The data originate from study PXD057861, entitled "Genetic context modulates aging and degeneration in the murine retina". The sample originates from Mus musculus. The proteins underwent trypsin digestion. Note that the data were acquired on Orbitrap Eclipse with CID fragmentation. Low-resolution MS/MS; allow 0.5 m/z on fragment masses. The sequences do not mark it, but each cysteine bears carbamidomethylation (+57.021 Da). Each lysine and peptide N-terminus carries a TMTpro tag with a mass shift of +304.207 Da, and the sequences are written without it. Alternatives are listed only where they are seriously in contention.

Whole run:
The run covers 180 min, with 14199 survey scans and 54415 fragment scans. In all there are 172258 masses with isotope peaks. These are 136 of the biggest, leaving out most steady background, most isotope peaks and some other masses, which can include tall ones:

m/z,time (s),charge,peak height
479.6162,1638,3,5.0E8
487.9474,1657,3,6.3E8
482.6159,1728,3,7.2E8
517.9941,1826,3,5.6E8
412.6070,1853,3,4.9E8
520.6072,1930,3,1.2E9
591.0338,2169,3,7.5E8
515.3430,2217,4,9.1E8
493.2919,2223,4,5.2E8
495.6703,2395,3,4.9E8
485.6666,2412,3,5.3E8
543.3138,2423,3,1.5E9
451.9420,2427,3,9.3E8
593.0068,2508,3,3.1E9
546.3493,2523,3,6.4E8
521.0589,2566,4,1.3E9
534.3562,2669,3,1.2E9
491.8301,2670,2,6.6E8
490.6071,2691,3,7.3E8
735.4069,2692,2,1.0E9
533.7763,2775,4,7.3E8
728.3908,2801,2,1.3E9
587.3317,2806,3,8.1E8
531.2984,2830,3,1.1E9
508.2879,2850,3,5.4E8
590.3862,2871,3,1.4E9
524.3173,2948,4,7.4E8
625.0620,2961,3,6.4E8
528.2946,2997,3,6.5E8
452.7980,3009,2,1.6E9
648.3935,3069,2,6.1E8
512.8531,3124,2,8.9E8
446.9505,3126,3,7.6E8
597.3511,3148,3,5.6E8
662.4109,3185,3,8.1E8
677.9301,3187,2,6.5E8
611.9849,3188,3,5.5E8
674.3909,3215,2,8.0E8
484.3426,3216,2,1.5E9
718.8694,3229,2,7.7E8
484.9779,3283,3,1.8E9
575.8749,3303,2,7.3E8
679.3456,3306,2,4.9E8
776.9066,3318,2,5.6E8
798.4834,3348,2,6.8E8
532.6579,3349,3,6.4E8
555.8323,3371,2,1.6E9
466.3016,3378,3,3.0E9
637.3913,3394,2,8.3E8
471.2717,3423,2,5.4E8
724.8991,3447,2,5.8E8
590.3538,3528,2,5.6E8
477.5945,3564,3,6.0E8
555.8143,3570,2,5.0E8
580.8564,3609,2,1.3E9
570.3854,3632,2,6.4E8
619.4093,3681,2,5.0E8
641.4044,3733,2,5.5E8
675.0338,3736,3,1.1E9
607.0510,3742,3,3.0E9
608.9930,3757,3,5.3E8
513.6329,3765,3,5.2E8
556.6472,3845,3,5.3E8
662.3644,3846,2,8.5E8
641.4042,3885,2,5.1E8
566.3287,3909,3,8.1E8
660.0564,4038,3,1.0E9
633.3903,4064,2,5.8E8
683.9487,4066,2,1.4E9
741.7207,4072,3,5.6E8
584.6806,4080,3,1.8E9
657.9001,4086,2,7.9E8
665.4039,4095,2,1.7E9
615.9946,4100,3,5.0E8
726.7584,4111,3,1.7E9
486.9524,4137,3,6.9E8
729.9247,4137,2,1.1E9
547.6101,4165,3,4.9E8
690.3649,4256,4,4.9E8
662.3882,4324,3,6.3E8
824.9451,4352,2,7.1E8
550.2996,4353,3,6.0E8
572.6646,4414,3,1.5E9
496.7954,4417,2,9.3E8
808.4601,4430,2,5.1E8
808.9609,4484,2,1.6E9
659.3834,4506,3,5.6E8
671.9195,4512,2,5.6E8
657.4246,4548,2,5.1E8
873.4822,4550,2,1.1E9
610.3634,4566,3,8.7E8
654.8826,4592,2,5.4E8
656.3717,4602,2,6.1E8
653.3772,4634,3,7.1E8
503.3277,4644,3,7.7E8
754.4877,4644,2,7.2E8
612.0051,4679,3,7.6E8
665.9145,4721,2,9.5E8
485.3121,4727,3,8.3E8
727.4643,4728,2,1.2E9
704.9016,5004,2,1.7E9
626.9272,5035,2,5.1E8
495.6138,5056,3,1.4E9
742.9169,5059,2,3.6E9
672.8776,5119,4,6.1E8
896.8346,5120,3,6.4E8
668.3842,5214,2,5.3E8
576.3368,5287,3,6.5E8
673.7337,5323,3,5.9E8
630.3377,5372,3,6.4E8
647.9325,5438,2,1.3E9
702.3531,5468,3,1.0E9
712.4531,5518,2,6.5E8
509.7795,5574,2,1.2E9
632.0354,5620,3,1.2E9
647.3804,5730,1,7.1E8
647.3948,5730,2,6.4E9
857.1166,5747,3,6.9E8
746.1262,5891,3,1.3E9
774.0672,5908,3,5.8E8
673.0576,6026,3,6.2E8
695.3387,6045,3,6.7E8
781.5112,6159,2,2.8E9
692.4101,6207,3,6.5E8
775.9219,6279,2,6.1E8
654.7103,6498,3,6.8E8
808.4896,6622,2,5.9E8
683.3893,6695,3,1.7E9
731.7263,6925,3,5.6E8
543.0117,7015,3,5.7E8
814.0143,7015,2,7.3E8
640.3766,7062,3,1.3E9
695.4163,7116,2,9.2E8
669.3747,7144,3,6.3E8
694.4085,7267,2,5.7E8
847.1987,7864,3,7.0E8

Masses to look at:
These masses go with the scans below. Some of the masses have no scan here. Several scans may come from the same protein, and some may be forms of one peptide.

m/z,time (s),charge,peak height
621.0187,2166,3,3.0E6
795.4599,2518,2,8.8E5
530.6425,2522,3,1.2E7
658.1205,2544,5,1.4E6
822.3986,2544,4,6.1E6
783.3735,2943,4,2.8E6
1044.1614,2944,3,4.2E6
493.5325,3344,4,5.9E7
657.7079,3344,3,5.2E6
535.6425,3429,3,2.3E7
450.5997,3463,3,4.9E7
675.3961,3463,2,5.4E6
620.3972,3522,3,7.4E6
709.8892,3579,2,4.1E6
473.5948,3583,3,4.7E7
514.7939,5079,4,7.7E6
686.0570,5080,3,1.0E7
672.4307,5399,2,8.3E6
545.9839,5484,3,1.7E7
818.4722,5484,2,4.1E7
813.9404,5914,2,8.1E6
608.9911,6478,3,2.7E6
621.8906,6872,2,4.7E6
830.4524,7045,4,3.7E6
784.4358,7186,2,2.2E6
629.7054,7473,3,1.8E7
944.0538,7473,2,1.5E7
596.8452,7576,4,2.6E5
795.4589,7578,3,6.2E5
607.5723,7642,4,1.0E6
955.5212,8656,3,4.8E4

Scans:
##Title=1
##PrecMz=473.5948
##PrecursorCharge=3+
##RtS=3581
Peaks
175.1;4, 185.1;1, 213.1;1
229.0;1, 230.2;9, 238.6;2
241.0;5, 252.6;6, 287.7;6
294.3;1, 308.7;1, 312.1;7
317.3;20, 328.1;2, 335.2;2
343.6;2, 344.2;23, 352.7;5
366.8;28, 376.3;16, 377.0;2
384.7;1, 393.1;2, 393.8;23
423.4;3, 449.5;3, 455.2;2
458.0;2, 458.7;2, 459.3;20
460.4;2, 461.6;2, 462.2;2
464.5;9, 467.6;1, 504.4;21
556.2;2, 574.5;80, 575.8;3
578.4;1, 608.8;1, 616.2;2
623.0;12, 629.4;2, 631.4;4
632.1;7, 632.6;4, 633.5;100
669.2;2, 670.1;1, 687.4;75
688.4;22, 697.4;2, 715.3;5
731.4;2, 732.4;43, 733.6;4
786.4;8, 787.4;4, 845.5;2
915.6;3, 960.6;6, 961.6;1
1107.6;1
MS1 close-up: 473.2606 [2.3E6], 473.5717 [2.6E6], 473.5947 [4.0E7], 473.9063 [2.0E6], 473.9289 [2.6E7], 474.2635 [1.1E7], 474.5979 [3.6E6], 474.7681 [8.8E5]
Hits: {"AQEVLDFHR": "confident"}
Fragment matches: 633.5 b3, 574.5 y4, 687.4 y5, 732.4 b4, 366.8 b4^2+, 344.2 y5^2+, 393.8 y6^2+, 688.4 y5 iso1, 504.4 b2, 459.3 y3, 317.3 b3^2+, 376.3 b1, 623.0 b8^2+, 230.2 y3^2+ or y5^3+, 786.4 y6, 312.1 y2, 960.6 b6, 287.7 y4^2+, 733.6 b4 iso1, 175.1 y1, 787.4 y6 iso1, 449.5 y7-H2O^2+, 915.6 y7, 423.4 b5^2+, 845.5 b5, 460.4 y3 iso1, 961.6 b6 iso1

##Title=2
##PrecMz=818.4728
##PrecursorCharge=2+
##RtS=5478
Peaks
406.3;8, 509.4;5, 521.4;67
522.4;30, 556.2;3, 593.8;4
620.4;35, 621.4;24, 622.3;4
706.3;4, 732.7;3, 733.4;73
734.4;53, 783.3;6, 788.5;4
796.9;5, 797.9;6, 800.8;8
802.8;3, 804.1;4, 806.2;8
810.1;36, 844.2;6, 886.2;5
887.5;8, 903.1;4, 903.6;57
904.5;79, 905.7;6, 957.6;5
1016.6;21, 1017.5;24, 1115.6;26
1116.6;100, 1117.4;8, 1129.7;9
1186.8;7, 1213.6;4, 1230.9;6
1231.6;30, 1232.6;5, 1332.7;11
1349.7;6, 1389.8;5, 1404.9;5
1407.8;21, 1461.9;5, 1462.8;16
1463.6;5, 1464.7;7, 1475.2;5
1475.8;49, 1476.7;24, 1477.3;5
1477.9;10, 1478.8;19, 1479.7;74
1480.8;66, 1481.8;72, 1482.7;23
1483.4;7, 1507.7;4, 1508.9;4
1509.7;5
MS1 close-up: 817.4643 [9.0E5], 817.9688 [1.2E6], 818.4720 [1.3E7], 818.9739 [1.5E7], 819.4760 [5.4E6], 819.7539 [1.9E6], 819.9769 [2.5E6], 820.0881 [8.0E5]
Hits: {"TDVLPGQLGYLR": "confident"}
Fragment matches: 733.4 b4, 521.4 b2, 903.6 y8, 620.4 b3, 522.4 b2 iso1, 1115.6 y10, 621.4 y5, 1016.6 y9, 887.5 b6, 406.3 b1, 1461.9 b11, 788.5 y7-H2O, 622.3 y5 iso1

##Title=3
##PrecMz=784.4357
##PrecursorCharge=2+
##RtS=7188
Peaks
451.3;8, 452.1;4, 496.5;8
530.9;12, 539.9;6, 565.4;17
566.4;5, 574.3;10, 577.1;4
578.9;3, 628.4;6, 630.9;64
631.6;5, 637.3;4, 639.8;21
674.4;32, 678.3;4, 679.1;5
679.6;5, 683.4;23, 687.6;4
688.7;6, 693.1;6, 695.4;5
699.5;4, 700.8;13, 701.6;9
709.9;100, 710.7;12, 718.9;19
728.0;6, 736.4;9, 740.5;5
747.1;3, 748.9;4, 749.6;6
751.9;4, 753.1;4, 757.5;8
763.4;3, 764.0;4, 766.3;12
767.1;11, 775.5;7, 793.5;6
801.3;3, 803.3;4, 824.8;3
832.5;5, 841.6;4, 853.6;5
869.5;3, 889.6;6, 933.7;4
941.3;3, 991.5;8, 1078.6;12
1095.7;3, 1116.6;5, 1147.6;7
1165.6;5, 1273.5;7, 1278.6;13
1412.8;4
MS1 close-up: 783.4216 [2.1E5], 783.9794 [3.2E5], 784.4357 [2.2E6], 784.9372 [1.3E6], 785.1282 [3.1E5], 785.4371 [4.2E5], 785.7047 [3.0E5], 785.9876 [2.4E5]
Hits: {"FNLGGPTSSISAL": "confident"}
Fragment matches: 1278.6 b10, 1078.6 b8, 736.4 b4, 757.5 y8-H2O, 991.5 b7, 1147.6 b9-H2O, 889.6 y10, 793.5 b5, 1165.6 b9, 1116.6 y12, 832.5 y9, 679.6 b3, 678.3 y7

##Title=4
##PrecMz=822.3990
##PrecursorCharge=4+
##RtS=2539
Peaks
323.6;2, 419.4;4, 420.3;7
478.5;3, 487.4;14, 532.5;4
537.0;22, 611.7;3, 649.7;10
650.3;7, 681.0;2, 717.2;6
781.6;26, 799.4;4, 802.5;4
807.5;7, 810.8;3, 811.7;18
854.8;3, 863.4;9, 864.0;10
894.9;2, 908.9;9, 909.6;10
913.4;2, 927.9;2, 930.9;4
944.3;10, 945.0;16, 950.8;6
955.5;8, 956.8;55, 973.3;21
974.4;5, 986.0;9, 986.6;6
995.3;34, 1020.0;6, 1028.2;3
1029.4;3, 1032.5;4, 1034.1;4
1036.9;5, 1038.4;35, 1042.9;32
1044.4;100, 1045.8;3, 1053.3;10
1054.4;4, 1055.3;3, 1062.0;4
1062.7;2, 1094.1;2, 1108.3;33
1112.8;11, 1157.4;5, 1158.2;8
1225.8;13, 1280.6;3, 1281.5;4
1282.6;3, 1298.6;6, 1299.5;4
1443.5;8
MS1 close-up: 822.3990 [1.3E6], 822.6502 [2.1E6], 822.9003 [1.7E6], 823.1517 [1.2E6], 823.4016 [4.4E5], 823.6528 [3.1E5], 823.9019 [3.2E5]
Hits: {"DSSSRPETGPNESPAATPEVPTEEDARR": "confident"}
Fragment matches: 956.8 y27^3+, 1038.4 b27^3+, 995.3 b17^2+, 1108.3 b19^2+, 781.6 b12^2+, 537.0 y9^2+, 973.3 y8, 487.4 y8^2+, 1225.8 y23^2+, 1112.8 y21^2+, 1053.3 y20-H2O^2+, 649.7 y11^2+, 944.3 b16^2+, 863.4 y16^2+, 908.9 b15^2+, 986.0 b17-H2O^2+, 955.5 y8-H2O, 420.3 b1, 1298.6 y11, 974.4 y8 iso1, 1281.5 y11-NH3, 419.4 b5^2+, 532.5 b7^2+, 1299.5 y11 iso1, 1062.0 y20^2+, 1280.6 y11-H2O, 1282.6 y11-NH3 iso1

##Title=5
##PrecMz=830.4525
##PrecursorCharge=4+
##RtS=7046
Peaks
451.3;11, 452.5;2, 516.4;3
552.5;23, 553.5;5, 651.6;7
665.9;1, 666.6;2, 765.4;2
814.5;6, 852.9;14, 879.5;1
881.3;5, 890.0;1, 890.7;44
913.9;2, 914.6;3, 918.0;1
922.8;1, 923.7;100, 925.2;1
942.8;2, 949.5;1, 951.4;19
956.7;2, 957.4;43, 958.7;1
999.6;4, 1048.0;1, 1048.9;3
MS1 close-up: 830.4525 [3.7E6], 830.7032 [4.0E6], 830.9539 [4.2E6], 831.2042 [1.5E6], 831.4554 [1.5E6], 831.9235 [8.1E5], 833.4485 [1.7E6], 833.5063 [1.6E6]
Hits: {"VPGLLHHLASMDYSAVVSEEDLVTK": "fairly confident"}
Fragment matches: 552.5 y2, 451.3 y1, 651.6 y3, 814.5 b20^3+, 553.5 y2 iso1, 452.5 y1 iso1

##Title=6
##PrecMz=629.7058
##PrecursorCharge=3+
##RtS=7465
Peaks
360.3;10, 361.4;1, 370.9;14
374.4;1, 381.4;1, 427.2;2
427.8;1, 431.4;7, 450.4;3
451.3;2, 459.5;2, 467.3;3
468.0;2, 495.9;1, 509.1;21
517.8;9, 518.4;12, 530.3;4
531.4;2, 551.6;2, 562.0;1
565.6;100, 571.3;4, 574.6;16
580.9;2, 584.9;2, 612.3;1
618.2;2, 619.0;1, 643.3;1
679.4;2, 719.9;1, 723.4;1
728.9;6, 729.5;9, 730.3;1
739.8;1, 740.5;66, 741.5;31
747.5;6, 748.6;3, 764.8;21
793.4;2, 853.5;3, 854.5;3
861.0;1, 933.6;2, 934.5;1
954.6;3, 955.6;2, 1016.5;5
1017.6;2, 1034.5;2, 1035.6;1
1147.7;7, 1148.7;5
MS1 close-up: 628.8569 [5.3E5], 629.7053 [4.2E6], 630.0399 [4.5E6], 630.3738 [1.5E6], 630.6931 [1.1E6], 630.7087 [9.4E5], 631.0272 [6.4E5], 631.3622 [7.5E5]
Hits: {"VTEIWTLPLVAGQR": "confident"}
Fragment matches: 565.6 b7-H2O^2+, 740.5 y7, 741.5 y7 iso1, 764.8 b11^2+, 574.6 b7^2+, 370.9 y7^2+, 360.3 y3, 517.8 b6^2+, 1147.7 b7, 728.9 b10^2+, 747.5 b4, 1148.7 b7 iso1, 1016.5 b6-H2O, 530.3 y5, 748.6 b4 iso1, 853.5 y8, 954.6 y9, 955.6 y9 iso1, 1034.5 b6, 679.4 b9^2+, 1017.6 b6-H2O iso1, 1035.6 b6 iso1, 361.4 y3 iso1

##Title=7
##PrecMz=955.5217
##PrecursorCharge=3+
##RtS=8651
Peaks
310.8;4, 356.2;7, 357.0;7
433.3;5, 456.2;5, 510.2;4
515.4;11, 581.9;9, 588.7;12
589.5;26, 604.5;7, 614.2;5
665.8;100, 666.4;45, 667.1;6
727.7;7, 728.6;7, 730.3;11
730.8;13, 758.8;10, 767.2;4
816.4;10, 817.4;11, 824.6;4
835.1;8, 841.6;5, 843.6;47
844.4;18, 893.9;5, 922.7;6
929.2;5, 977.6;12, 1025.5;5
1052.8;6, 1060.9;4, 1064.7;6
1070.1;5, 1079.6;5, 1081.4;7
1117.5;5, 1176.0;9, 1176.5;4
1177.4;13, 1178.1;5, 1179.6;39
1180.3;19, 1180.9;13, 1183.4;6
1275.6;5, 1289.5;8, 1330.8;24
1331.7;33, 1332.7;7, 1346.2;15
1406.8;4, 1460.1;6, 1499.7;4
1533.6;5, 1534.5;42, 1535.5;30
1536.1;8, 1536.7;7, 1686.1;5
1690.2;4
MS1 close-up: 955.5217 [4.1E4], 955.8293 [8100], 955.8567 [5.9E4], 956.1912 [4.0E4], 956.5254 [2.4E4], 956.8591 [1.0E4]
Hits: {"LAGTGLCSDPEEPGPPAAIIVNLLR": "confident"}
Fragment matches: 665.8 y13^2+, 843.6 y16^2+, 1534.5 b12, 1179.6 b9, 1535.5 b12 iso1, 1330.8 y13, 730.8 y14^2+, 588.7 y11^2+, 977.6 b17^2+ or b7, 817.4 b6, 515.4 y4, 758.8 b12-H2O^2+, 816.4 b13^2+, 1176.0 b21^2+, 1289.5 b23^2+, 1081.4 y20^2+, 1064.7 b8, 1686.1 y16, 614.2 y5, 1079.6 y10

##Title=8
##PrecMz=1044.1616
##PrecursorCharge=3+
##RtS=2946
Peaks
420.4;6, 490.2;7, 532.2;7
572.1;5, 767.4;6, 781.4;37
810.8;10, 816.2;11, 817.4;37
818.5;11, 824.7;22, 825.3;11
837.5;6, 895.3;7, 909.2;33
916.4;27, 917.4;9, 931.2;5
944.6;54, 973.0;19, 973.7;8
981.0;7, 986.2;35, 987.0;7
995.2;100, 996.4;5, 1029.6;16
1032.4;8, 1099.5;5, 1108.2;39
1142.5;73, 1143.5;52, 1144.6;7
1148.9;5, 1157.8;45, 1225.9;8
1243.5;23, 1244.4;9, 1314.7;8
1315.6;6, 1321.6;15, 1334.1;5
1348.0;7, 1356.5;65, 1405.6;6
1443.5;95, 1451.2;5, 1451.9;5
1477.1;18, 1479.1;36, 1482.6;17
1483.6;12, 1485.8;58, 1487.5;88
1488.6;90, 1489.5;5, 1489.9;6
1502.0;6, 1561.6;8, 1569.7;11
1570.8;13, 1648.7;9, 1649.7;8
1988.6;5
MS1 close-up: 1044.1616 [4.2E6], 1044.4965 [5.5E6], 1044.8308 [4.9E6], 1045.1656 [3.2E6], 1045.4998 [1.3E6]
Compared with scan 4, this peptide measures about 156.10 Da lighter. Shared peaks include that scan's b7^2+, b12^2+, b15^2+, b16^2+, b17^2+ and b19^2+. Shifted by that mass: that scan's y8 to 817.4 (y7 here), y11 to 1142.5 (y10 here).
Hits: {"DSSSRPETGPNESPAATPEVPTEEDAR": "confident"}
Fragment matches: 995.2 b17^2+, 1443.5 b25^2+, 1142.5 y10, 1356.5 y26^2+, 944.6 b16^2+, 1143.5 y10 iso1, 1157.8 b20^2+, 1108.2 b19^2+, 781.4 b12^2+, 817.4 y7, 1479.1 b26^2+, 909.2 b15^2+, 916.4 y8, 1243.5 y11, 824.7 b13^2+, 1482.6 y14, 1321.6 b23^2+, 1570.8 y15 iso1, 1483.6 y14 iso1, 1569.7 y15, 816.2 b13-H2O^2+ or b13-NH3^2+, 818.5 y7 iso1, 1648.7 b13, 1244.4 y11 iso1, 1649.7 b13 iso1, 1225.9 y23^2+, 1314.7 y12, 1561.6 b12, 490.2 y4, 532.2 b7^2+, 1315.6 y12 iso1, 837.5 b5

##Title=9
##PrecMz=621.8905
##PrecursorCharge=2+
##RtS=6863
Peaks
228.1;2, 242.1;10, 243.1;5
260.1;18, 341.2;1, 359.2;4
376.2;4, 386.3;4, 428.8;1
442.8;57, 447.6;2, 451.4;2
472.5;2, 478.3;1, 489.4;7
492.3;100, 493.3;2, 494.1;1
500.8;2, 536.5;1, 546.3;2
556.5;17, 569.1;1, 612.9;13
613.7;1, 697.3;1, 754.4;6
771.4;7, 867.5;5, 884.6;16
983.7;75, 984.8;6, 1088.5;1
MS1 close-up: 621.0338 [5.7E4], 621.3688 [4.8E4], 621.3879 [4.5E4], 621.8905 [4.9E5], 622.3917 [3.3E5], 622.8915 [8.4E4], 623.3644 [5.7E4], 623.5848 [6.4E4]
Hits: {"AIGPQLVQL": "confident"}
Fragment matches: 983.7 b7, 260.1 y2, 884.6 b6, 612.9 p-H2O^2+, 242.1 y2-H2O, 771.4 b5, 489.4 b2, 984.8 b7 iso1, 376.2 b1, 359.2 y3, 546.3 b3

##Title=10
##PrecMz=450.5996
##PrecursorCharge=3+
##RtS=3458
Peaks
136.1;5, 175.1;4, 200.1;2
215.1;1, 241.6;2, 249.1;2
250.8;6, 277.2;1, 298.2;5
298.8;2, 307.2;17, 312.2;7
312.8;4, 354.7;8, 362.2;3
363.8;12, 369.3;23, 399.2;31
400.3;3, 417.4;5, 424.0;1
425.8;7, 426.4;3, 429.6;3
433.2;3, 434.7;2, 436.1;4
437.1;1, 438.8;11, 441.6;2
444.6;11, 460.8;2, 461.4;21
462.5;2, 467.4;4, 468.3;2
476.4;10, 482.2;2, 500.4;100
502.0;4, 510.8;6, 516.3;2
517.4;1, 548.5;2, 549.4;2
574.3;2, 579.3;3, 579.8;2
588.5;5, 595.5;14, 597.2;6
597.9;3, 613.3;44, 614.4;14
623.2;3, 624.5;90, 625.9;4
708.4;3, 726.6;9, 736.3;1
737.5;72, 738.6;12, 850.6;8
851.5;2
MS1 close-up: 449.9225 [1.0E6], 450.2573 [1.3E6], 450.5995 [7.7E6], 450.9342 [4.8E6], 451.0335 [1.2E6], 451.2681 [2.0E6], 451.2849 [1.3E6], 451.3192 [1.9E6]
Hits: {"GVYLLTSHR": "confident"}
Fragment matches: 500.4 y4, 624.5 b3, 737.5 b4, 613.3 y5, 399.2 y3, 369.3 b4^2+, 461.4 b2, 307.2 y5^2+, 614.4 y5 iso1, 738.6 b4 iso1, 363.8 y6^2+, 444.6 p-H2O^3+, 476.4 b6^2+, 726.6 y6, 850.6 b5, 312.2 y2, 425.8 b5^2+, 250.8 y4^2+, 588.5 b8^2+, 136.1 imm. Y, 467.4 b6-H2O^2+, 175.1 y1, 400.3 y3 iso1, 708.4 y6-H2O, 462.5 b2 iso1, 851.5 b5 iso1

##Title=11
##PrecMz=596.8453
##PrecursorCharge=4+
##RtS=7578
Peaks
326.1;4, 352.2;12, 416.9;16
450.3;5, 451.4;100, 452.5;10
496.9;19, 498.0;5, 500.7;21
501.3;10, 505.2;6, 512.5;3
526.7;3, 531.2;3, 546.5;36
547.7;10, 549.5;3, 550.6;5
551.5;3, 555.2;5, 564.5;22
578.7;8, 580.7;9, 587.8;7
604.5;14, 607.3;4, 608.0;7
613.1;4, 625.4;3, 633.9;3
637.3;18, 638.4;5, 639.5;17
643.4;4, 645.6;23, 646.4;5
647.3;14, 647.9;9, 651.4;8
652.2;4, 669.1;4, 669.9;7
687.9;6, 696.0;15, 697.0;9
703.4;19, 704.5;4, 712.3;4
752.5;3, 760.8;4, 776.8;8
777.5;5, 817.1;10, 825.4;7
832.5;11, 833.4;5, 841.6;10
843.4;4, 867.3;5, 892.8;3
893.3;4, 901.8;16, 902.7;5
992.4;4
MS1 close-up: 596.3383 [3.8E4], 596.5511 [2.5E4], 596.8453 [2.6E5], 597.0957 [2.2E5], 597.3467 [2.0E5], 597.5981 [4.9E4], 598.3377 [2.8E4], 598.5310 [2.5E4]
Hits: {"AEVVECVSLVELTSLK": "confident"}
Fragment matches: 451.4 y1, 546.5 y2-H2O or b7^2+, 564.5 y2, 703.4 b4, 637.3 b9-H2O^2+, 696.0 b10^2+, 647.3 y9^2+, 604.5 b3, 832.5 b5, 452.5 y1 iso1, 817.1 b12^2+, 841.6 y12^2+, 651.4 y3, 505.2 b2, 833.4 b5 iso1, 704.5 b4 iso1, 992.4 b6, 652.2 y3 iso1, 752.5 y4

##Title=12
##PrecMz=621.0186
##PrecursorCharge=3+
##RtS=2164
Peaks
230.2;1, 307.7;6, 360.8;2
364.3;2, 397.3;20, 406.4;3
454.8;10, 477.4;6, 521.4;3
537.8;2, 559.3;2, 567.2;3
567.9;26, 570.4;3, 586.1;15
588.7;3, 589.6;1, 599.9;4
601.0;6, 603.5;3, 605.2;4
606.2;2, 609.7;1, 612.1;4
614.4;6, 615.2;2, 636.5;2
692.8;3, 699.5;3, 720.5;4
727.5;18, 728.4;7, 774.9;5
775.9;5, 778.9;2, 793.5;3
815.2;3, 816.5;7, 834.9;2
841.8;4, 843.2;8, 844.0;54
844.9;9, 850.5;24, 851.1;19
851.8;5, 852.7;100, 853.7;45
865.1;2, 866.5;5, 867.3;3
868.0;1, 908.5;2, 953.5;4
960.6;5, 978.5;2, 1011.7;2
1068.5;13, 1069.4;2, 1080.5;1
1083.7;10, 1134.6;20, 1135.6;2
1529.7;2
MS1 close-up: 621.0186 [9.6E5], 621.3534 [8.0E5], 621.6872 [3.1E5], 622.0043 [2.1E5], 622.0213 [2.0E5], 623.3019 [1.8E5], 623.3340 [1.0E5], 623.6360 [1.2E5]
Hits: {"TAHIPEDAKDR": "confident"}
Fragment matches: 844.0 b10^2+, 567.9 y7^2+, 397.3 y4^2+, 1134.6 y7, 727.5 b4, 1068.5 b7, 454.8 y5^2+, 307.7 b3^2+, 614.4 b3, 953.5 b6, 699.5 a4, 793.5 y4, 406.4 b1, 570.4 b8^2+, 692.8 y9^2+, 908.5 y5, 1069.4 b7 iso1, 1135.6 y7 iso1

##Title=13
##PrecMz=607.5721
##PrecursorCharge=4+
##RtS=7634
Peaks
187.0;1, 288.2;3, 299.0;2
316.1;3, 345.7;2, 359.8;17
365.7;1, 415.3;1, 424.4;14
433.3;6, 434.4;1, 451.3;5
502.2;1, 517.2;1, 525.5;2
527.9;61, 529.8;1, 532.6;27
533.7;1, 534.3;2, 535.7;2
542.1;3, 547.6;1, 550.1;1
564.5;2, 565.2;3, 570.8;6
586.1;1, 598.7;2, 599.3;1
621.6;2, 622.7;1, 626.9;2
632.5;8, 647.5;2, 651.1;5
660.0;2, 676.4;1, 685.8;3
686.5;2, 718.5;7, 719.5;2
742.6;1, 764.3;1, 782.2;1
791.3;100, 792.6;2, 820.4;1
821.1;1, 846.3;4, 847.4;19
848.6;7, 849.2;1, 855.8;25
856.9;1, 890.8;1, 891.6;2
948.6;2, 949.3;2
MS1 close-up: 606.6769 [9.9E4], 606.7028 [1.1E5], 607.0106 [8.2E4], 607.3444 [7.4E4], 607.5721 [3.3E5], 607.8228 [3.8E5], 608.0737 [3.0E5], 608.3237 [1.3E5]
Hits: {"QVWEPLQDTEHLIMDLR": "confident"}
Fragment matches: 791.3 y13^2+, 527.9 y13^3+, 532.6 b2, 855.8 y14^2+, 847.4 b4, 359.8 b3^2+, 424.4 b4^2+, 718.5 b3, 848.6 b4 iso1, 433.3 b1, 570.8 y14^3+, 651.1 b8^2+, 288.2 y2, 685.8 y11^2+, 948.6 y15^2+, 647.5 y5, 564.5 y9^2+, 719.5 b3 iso1, 434.4 b1 iso1, 533.7 b2 iso1

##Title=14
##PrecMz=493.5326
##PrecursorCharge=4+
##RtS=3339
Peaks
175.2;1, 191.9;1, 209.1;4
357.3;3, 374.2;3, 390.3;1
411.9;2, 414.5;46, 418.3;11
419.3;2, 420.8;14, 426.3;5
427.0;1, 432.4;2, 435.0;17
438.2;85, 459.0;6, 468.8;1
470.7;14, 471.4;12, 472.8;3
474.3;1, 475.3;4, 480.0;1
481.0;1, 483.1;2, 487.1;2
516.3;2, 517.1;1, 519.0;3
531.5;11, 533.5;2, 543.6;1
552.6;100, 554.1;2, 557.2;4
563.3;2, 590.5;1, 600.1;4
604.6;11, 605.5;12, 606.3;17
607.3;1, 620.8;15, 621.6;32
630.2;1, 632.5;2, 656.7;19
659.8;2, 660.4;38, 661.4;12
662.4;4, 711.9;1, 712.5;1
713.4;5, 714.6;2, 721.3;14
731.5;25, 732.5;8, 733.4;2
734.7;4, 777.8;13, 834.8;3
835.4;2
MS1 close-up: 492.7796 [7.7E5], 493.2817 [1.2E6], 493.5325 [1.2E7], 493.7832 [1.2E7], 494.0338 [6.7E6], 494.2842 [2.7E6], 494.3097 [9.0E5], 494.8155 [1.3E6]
Hits: {"LLEAHYARPEIAQR": "confident"}
Fragment matches: 552.6 y9^2+, 438.2 y11^3+, 414.5 y10^3+, 660.4 b3, 731.5 b4, 656.7 y11^2+, 435.0 b5^2+, 620.8 y10^2+, 721.3 y12^2+, 470.7 y8^2+, 777.8 y13^2+, 661.4 b3 iso1, 418.3 b1, 531.5 b2, 732.5 b4 iso1, 713.4 y6, 374.2 y3, 419.3 b1 iso1, 714.6 y6 iso1

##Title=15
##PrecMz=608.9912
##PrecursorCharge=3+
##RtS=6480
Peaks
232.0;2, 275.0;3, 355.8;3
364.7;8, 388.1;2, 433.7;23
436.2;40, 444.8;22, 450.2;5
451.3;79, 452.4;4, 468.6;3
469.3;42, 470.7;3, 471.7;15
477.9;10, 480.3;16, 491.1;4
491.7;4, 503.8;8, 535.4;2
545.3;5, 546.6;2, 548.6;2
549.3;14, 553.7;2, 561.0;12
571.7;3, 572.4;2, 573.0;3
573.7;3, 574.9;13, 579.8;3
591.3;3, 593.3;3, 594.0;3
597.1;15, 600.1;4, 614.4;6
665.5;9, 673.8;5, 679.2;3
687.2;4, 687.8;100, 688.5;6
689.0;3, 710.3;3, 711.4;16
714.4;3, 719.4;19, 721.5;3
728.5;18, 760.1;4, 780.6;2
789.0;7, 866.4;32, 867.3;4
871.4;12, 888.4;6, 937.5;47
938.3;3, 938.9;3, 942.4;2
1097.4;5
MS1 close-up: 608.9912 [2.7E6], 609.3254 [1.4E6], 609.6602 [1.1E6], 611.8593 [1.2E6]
Hits: {"WDLFACNYK": "confident"}
Fragment matches: 687.8 b8^2+, 451.3 y1, 937.5 b5, 469.3 b5^2+, 866.4 b4, 433.7 b4^2+, 444.8 y4^2+, 719.4 b3, 728.5 y3, 480.3 y5^2+, 711.4 y3-NH3, 471.7 y5-NH3^2+ or y5-H2O^2+, 549.3 b6^2+, 871.4 y4-NH3, 364.7 y3^2+, 614.4 y2, 888.4 y4, 867.3 b4 iso1, 452.4 y1 iso1, 942.4 y5-NH3

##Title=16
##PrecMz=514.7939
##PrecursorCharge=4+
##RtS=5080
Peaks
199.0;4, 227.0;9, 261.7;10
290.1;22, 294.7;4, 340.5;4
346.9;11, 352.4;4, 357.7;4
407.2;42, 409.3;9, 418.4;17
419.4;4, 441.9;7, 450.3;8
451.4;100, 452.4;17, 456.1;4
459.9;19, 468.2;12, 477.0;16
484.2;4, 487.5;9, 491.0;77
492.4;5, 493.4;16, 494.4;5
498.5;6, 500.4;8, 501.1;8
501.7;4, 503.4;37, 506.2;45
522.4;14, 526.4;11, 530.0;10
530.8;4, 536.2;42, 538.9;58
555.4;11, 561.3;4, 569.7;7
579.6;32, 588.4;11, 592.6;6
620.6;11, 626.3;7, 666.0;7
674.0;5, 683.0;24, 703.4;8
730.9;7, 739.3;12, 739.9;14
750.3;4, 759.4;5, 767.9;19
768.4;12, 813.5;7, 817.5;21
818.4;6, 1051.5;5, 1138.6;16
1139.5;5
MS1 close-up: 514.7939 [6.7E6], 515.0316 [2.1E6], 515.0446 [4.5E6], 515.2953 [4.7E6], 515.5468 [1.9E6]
Hits: {"LVADNYASPELGAK": "confident"}
Fragment matches: 451.4 y1, 491.0 b6^2+, 538.9 y8^2+, 503.4 y7^2+, 579.6 y3, 683.0 b10^2+, 817.5 b5, 459.9 y6^2+, 767.9 b12^2+, 452.4 y1 iso1, 418.4 b1, 1138.6 b8, 522.4 y2, 739.9 b11^2+, 346.9 y4^2+, 588.4 b3, 526.4 b7^2+, 620.6 y9^2+, 261.7 y2^2+, 530.0 y8-H2O^2+, 409.3 b5^2+, 703.4 b4, 818.4 b5 iso1, 1139.5 b8 iso1, 674.0 b10-H2O^2+, 1051.5 b7, 419.4 b1 iso1

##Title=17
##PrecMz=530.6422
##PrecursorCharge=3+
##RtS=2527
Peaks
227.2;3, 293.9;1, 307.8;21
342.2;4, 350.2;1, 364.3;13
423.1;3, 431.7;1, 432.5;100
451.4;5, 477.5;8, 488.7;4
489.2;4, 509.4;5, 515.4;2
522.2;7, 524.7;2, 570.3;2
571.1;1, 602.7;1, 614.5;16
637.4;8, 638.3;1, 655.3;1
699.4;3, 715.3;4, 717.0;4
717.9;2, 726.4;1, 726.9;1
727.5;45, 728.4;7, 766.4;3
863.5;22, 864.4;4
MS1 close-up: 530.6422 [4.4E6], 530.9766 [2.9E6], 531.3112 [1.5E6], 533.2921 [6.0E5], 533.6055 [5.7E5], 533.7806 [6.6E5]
Compared with scan 12, this peptide measures about 271.13 Da lighter. The peaks in common include scan 12's b3, b3^2+, b4 and b8^2+. Shifted by that mass, divided by the ion's charge: scan 12's y4 to 522.2 (y2 here), y5 to 637.4 (y3 here), y7 to 863.5 (y5 here), y7^2+ to 432.5 (y5^2+ here).
Hits: {"TAHIPEDAK": "confident"}
Fragment matches: 432.5 y5^2+, 727.5 b4, 863.5 y5, 307.8 b3^2+, 614.5 b3, 364.3 b4^2+, 637.4 y3, 477.5 b6^2+ or b2, 728.4 b4 iso1, 522.2 y2, 451.4 y1, 864.4 y5 iso1, 489.2 y6^2+, 766.4 y4, 570.3 b8^2+, 638.3 y3 iso1

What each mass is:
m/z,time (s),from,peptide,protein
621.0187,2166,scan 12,TAHIPEDAKDR,Rbp3
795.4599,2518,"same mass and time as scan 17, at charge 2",TAHIPEDAK,Rbp3
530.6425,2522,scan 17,TAHIPEDAK,Rbp3
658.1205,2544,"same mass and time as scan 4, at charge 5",DSSSRPETGPNESPAATPEVPTEEDARR,Rbp3
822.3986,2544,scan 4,DSSSRPETGPNESPAATPEVPTEEDARR,Rbp3
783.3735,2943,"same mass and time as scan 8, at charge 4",DSSSRPETGPNESPAATPEVPTEEDAR,Rbp3
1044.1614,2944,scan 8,DSSSRPETGPNESPAATPEVPTEEDAR,Rbp3
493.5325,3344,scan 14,LLEAHYARPEIAQR,Rbp3
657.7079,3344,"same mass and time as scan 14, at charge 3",LLEAHYARPEIAQR,Rbp3
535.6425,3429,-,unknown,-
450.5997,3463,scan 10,GVYLLTSHR,Rbp3
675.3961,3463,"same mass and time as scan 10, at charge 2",GVYLLTSHR,Rbp3
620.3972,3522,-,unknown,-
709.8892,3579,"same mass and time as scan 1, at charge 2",AQEVLDFHR,Rbp3
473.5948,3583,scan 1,AQEVLDFHR,Rbp3
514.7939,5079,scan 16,LVADNYASPELGAK,Rbp3
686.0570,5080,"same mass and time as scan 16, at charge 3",LVADNYASPELGAK,Rbp3
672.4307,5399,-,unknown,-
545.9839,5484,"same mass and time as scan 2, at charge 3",TDVLPGQLGYLR,Rbp3
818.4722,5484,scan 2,TDVLPGQLGYLR,Rbp3
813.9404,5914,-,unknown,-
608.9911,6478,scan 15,WDLFACNYK,Stag2
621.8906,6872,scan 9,AIGPQLVQL,Rbp3
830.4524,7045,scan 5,VPGLLHHLASMDYSAVVSEEDLVTK,Rbp3
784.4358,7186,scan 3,FNLGGPTSSISAL,Rbp3
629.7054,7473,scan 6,VTEIWTLPLVAGQR,Rbp3
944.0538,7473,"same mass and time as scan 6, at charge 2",VTEIWTLPLVAGQR,Rbp3
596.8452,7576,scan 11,AEVVECVSLVELTSLK,Aprt
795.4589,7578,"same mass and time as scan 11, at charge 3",AEVVECVSLVELTSLK,Aprt
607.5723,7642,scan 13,QVWEPLQDTEHLIMDLR,Rbp3
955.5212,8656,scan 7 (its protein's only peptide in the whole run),LAGTGLCSDPEEPGPPAAIIVNLLR,Nlrx1 (rests on one peptide)

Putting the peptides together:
- Scans 1, 2, 3, 4, 5, 6, 8, 9, 10, 12, 13, 14, 16 and 17: 14 peptides of Retinol-binding protein 3 (Rbp3, P49194). These scans cover residues 347-371, 394-421, 461-477, 534-542, 624-632, 644-657, 734-745, 757-765, 818-831, 945-958, 998-1008 and 1081-1093 of its 1234 residues.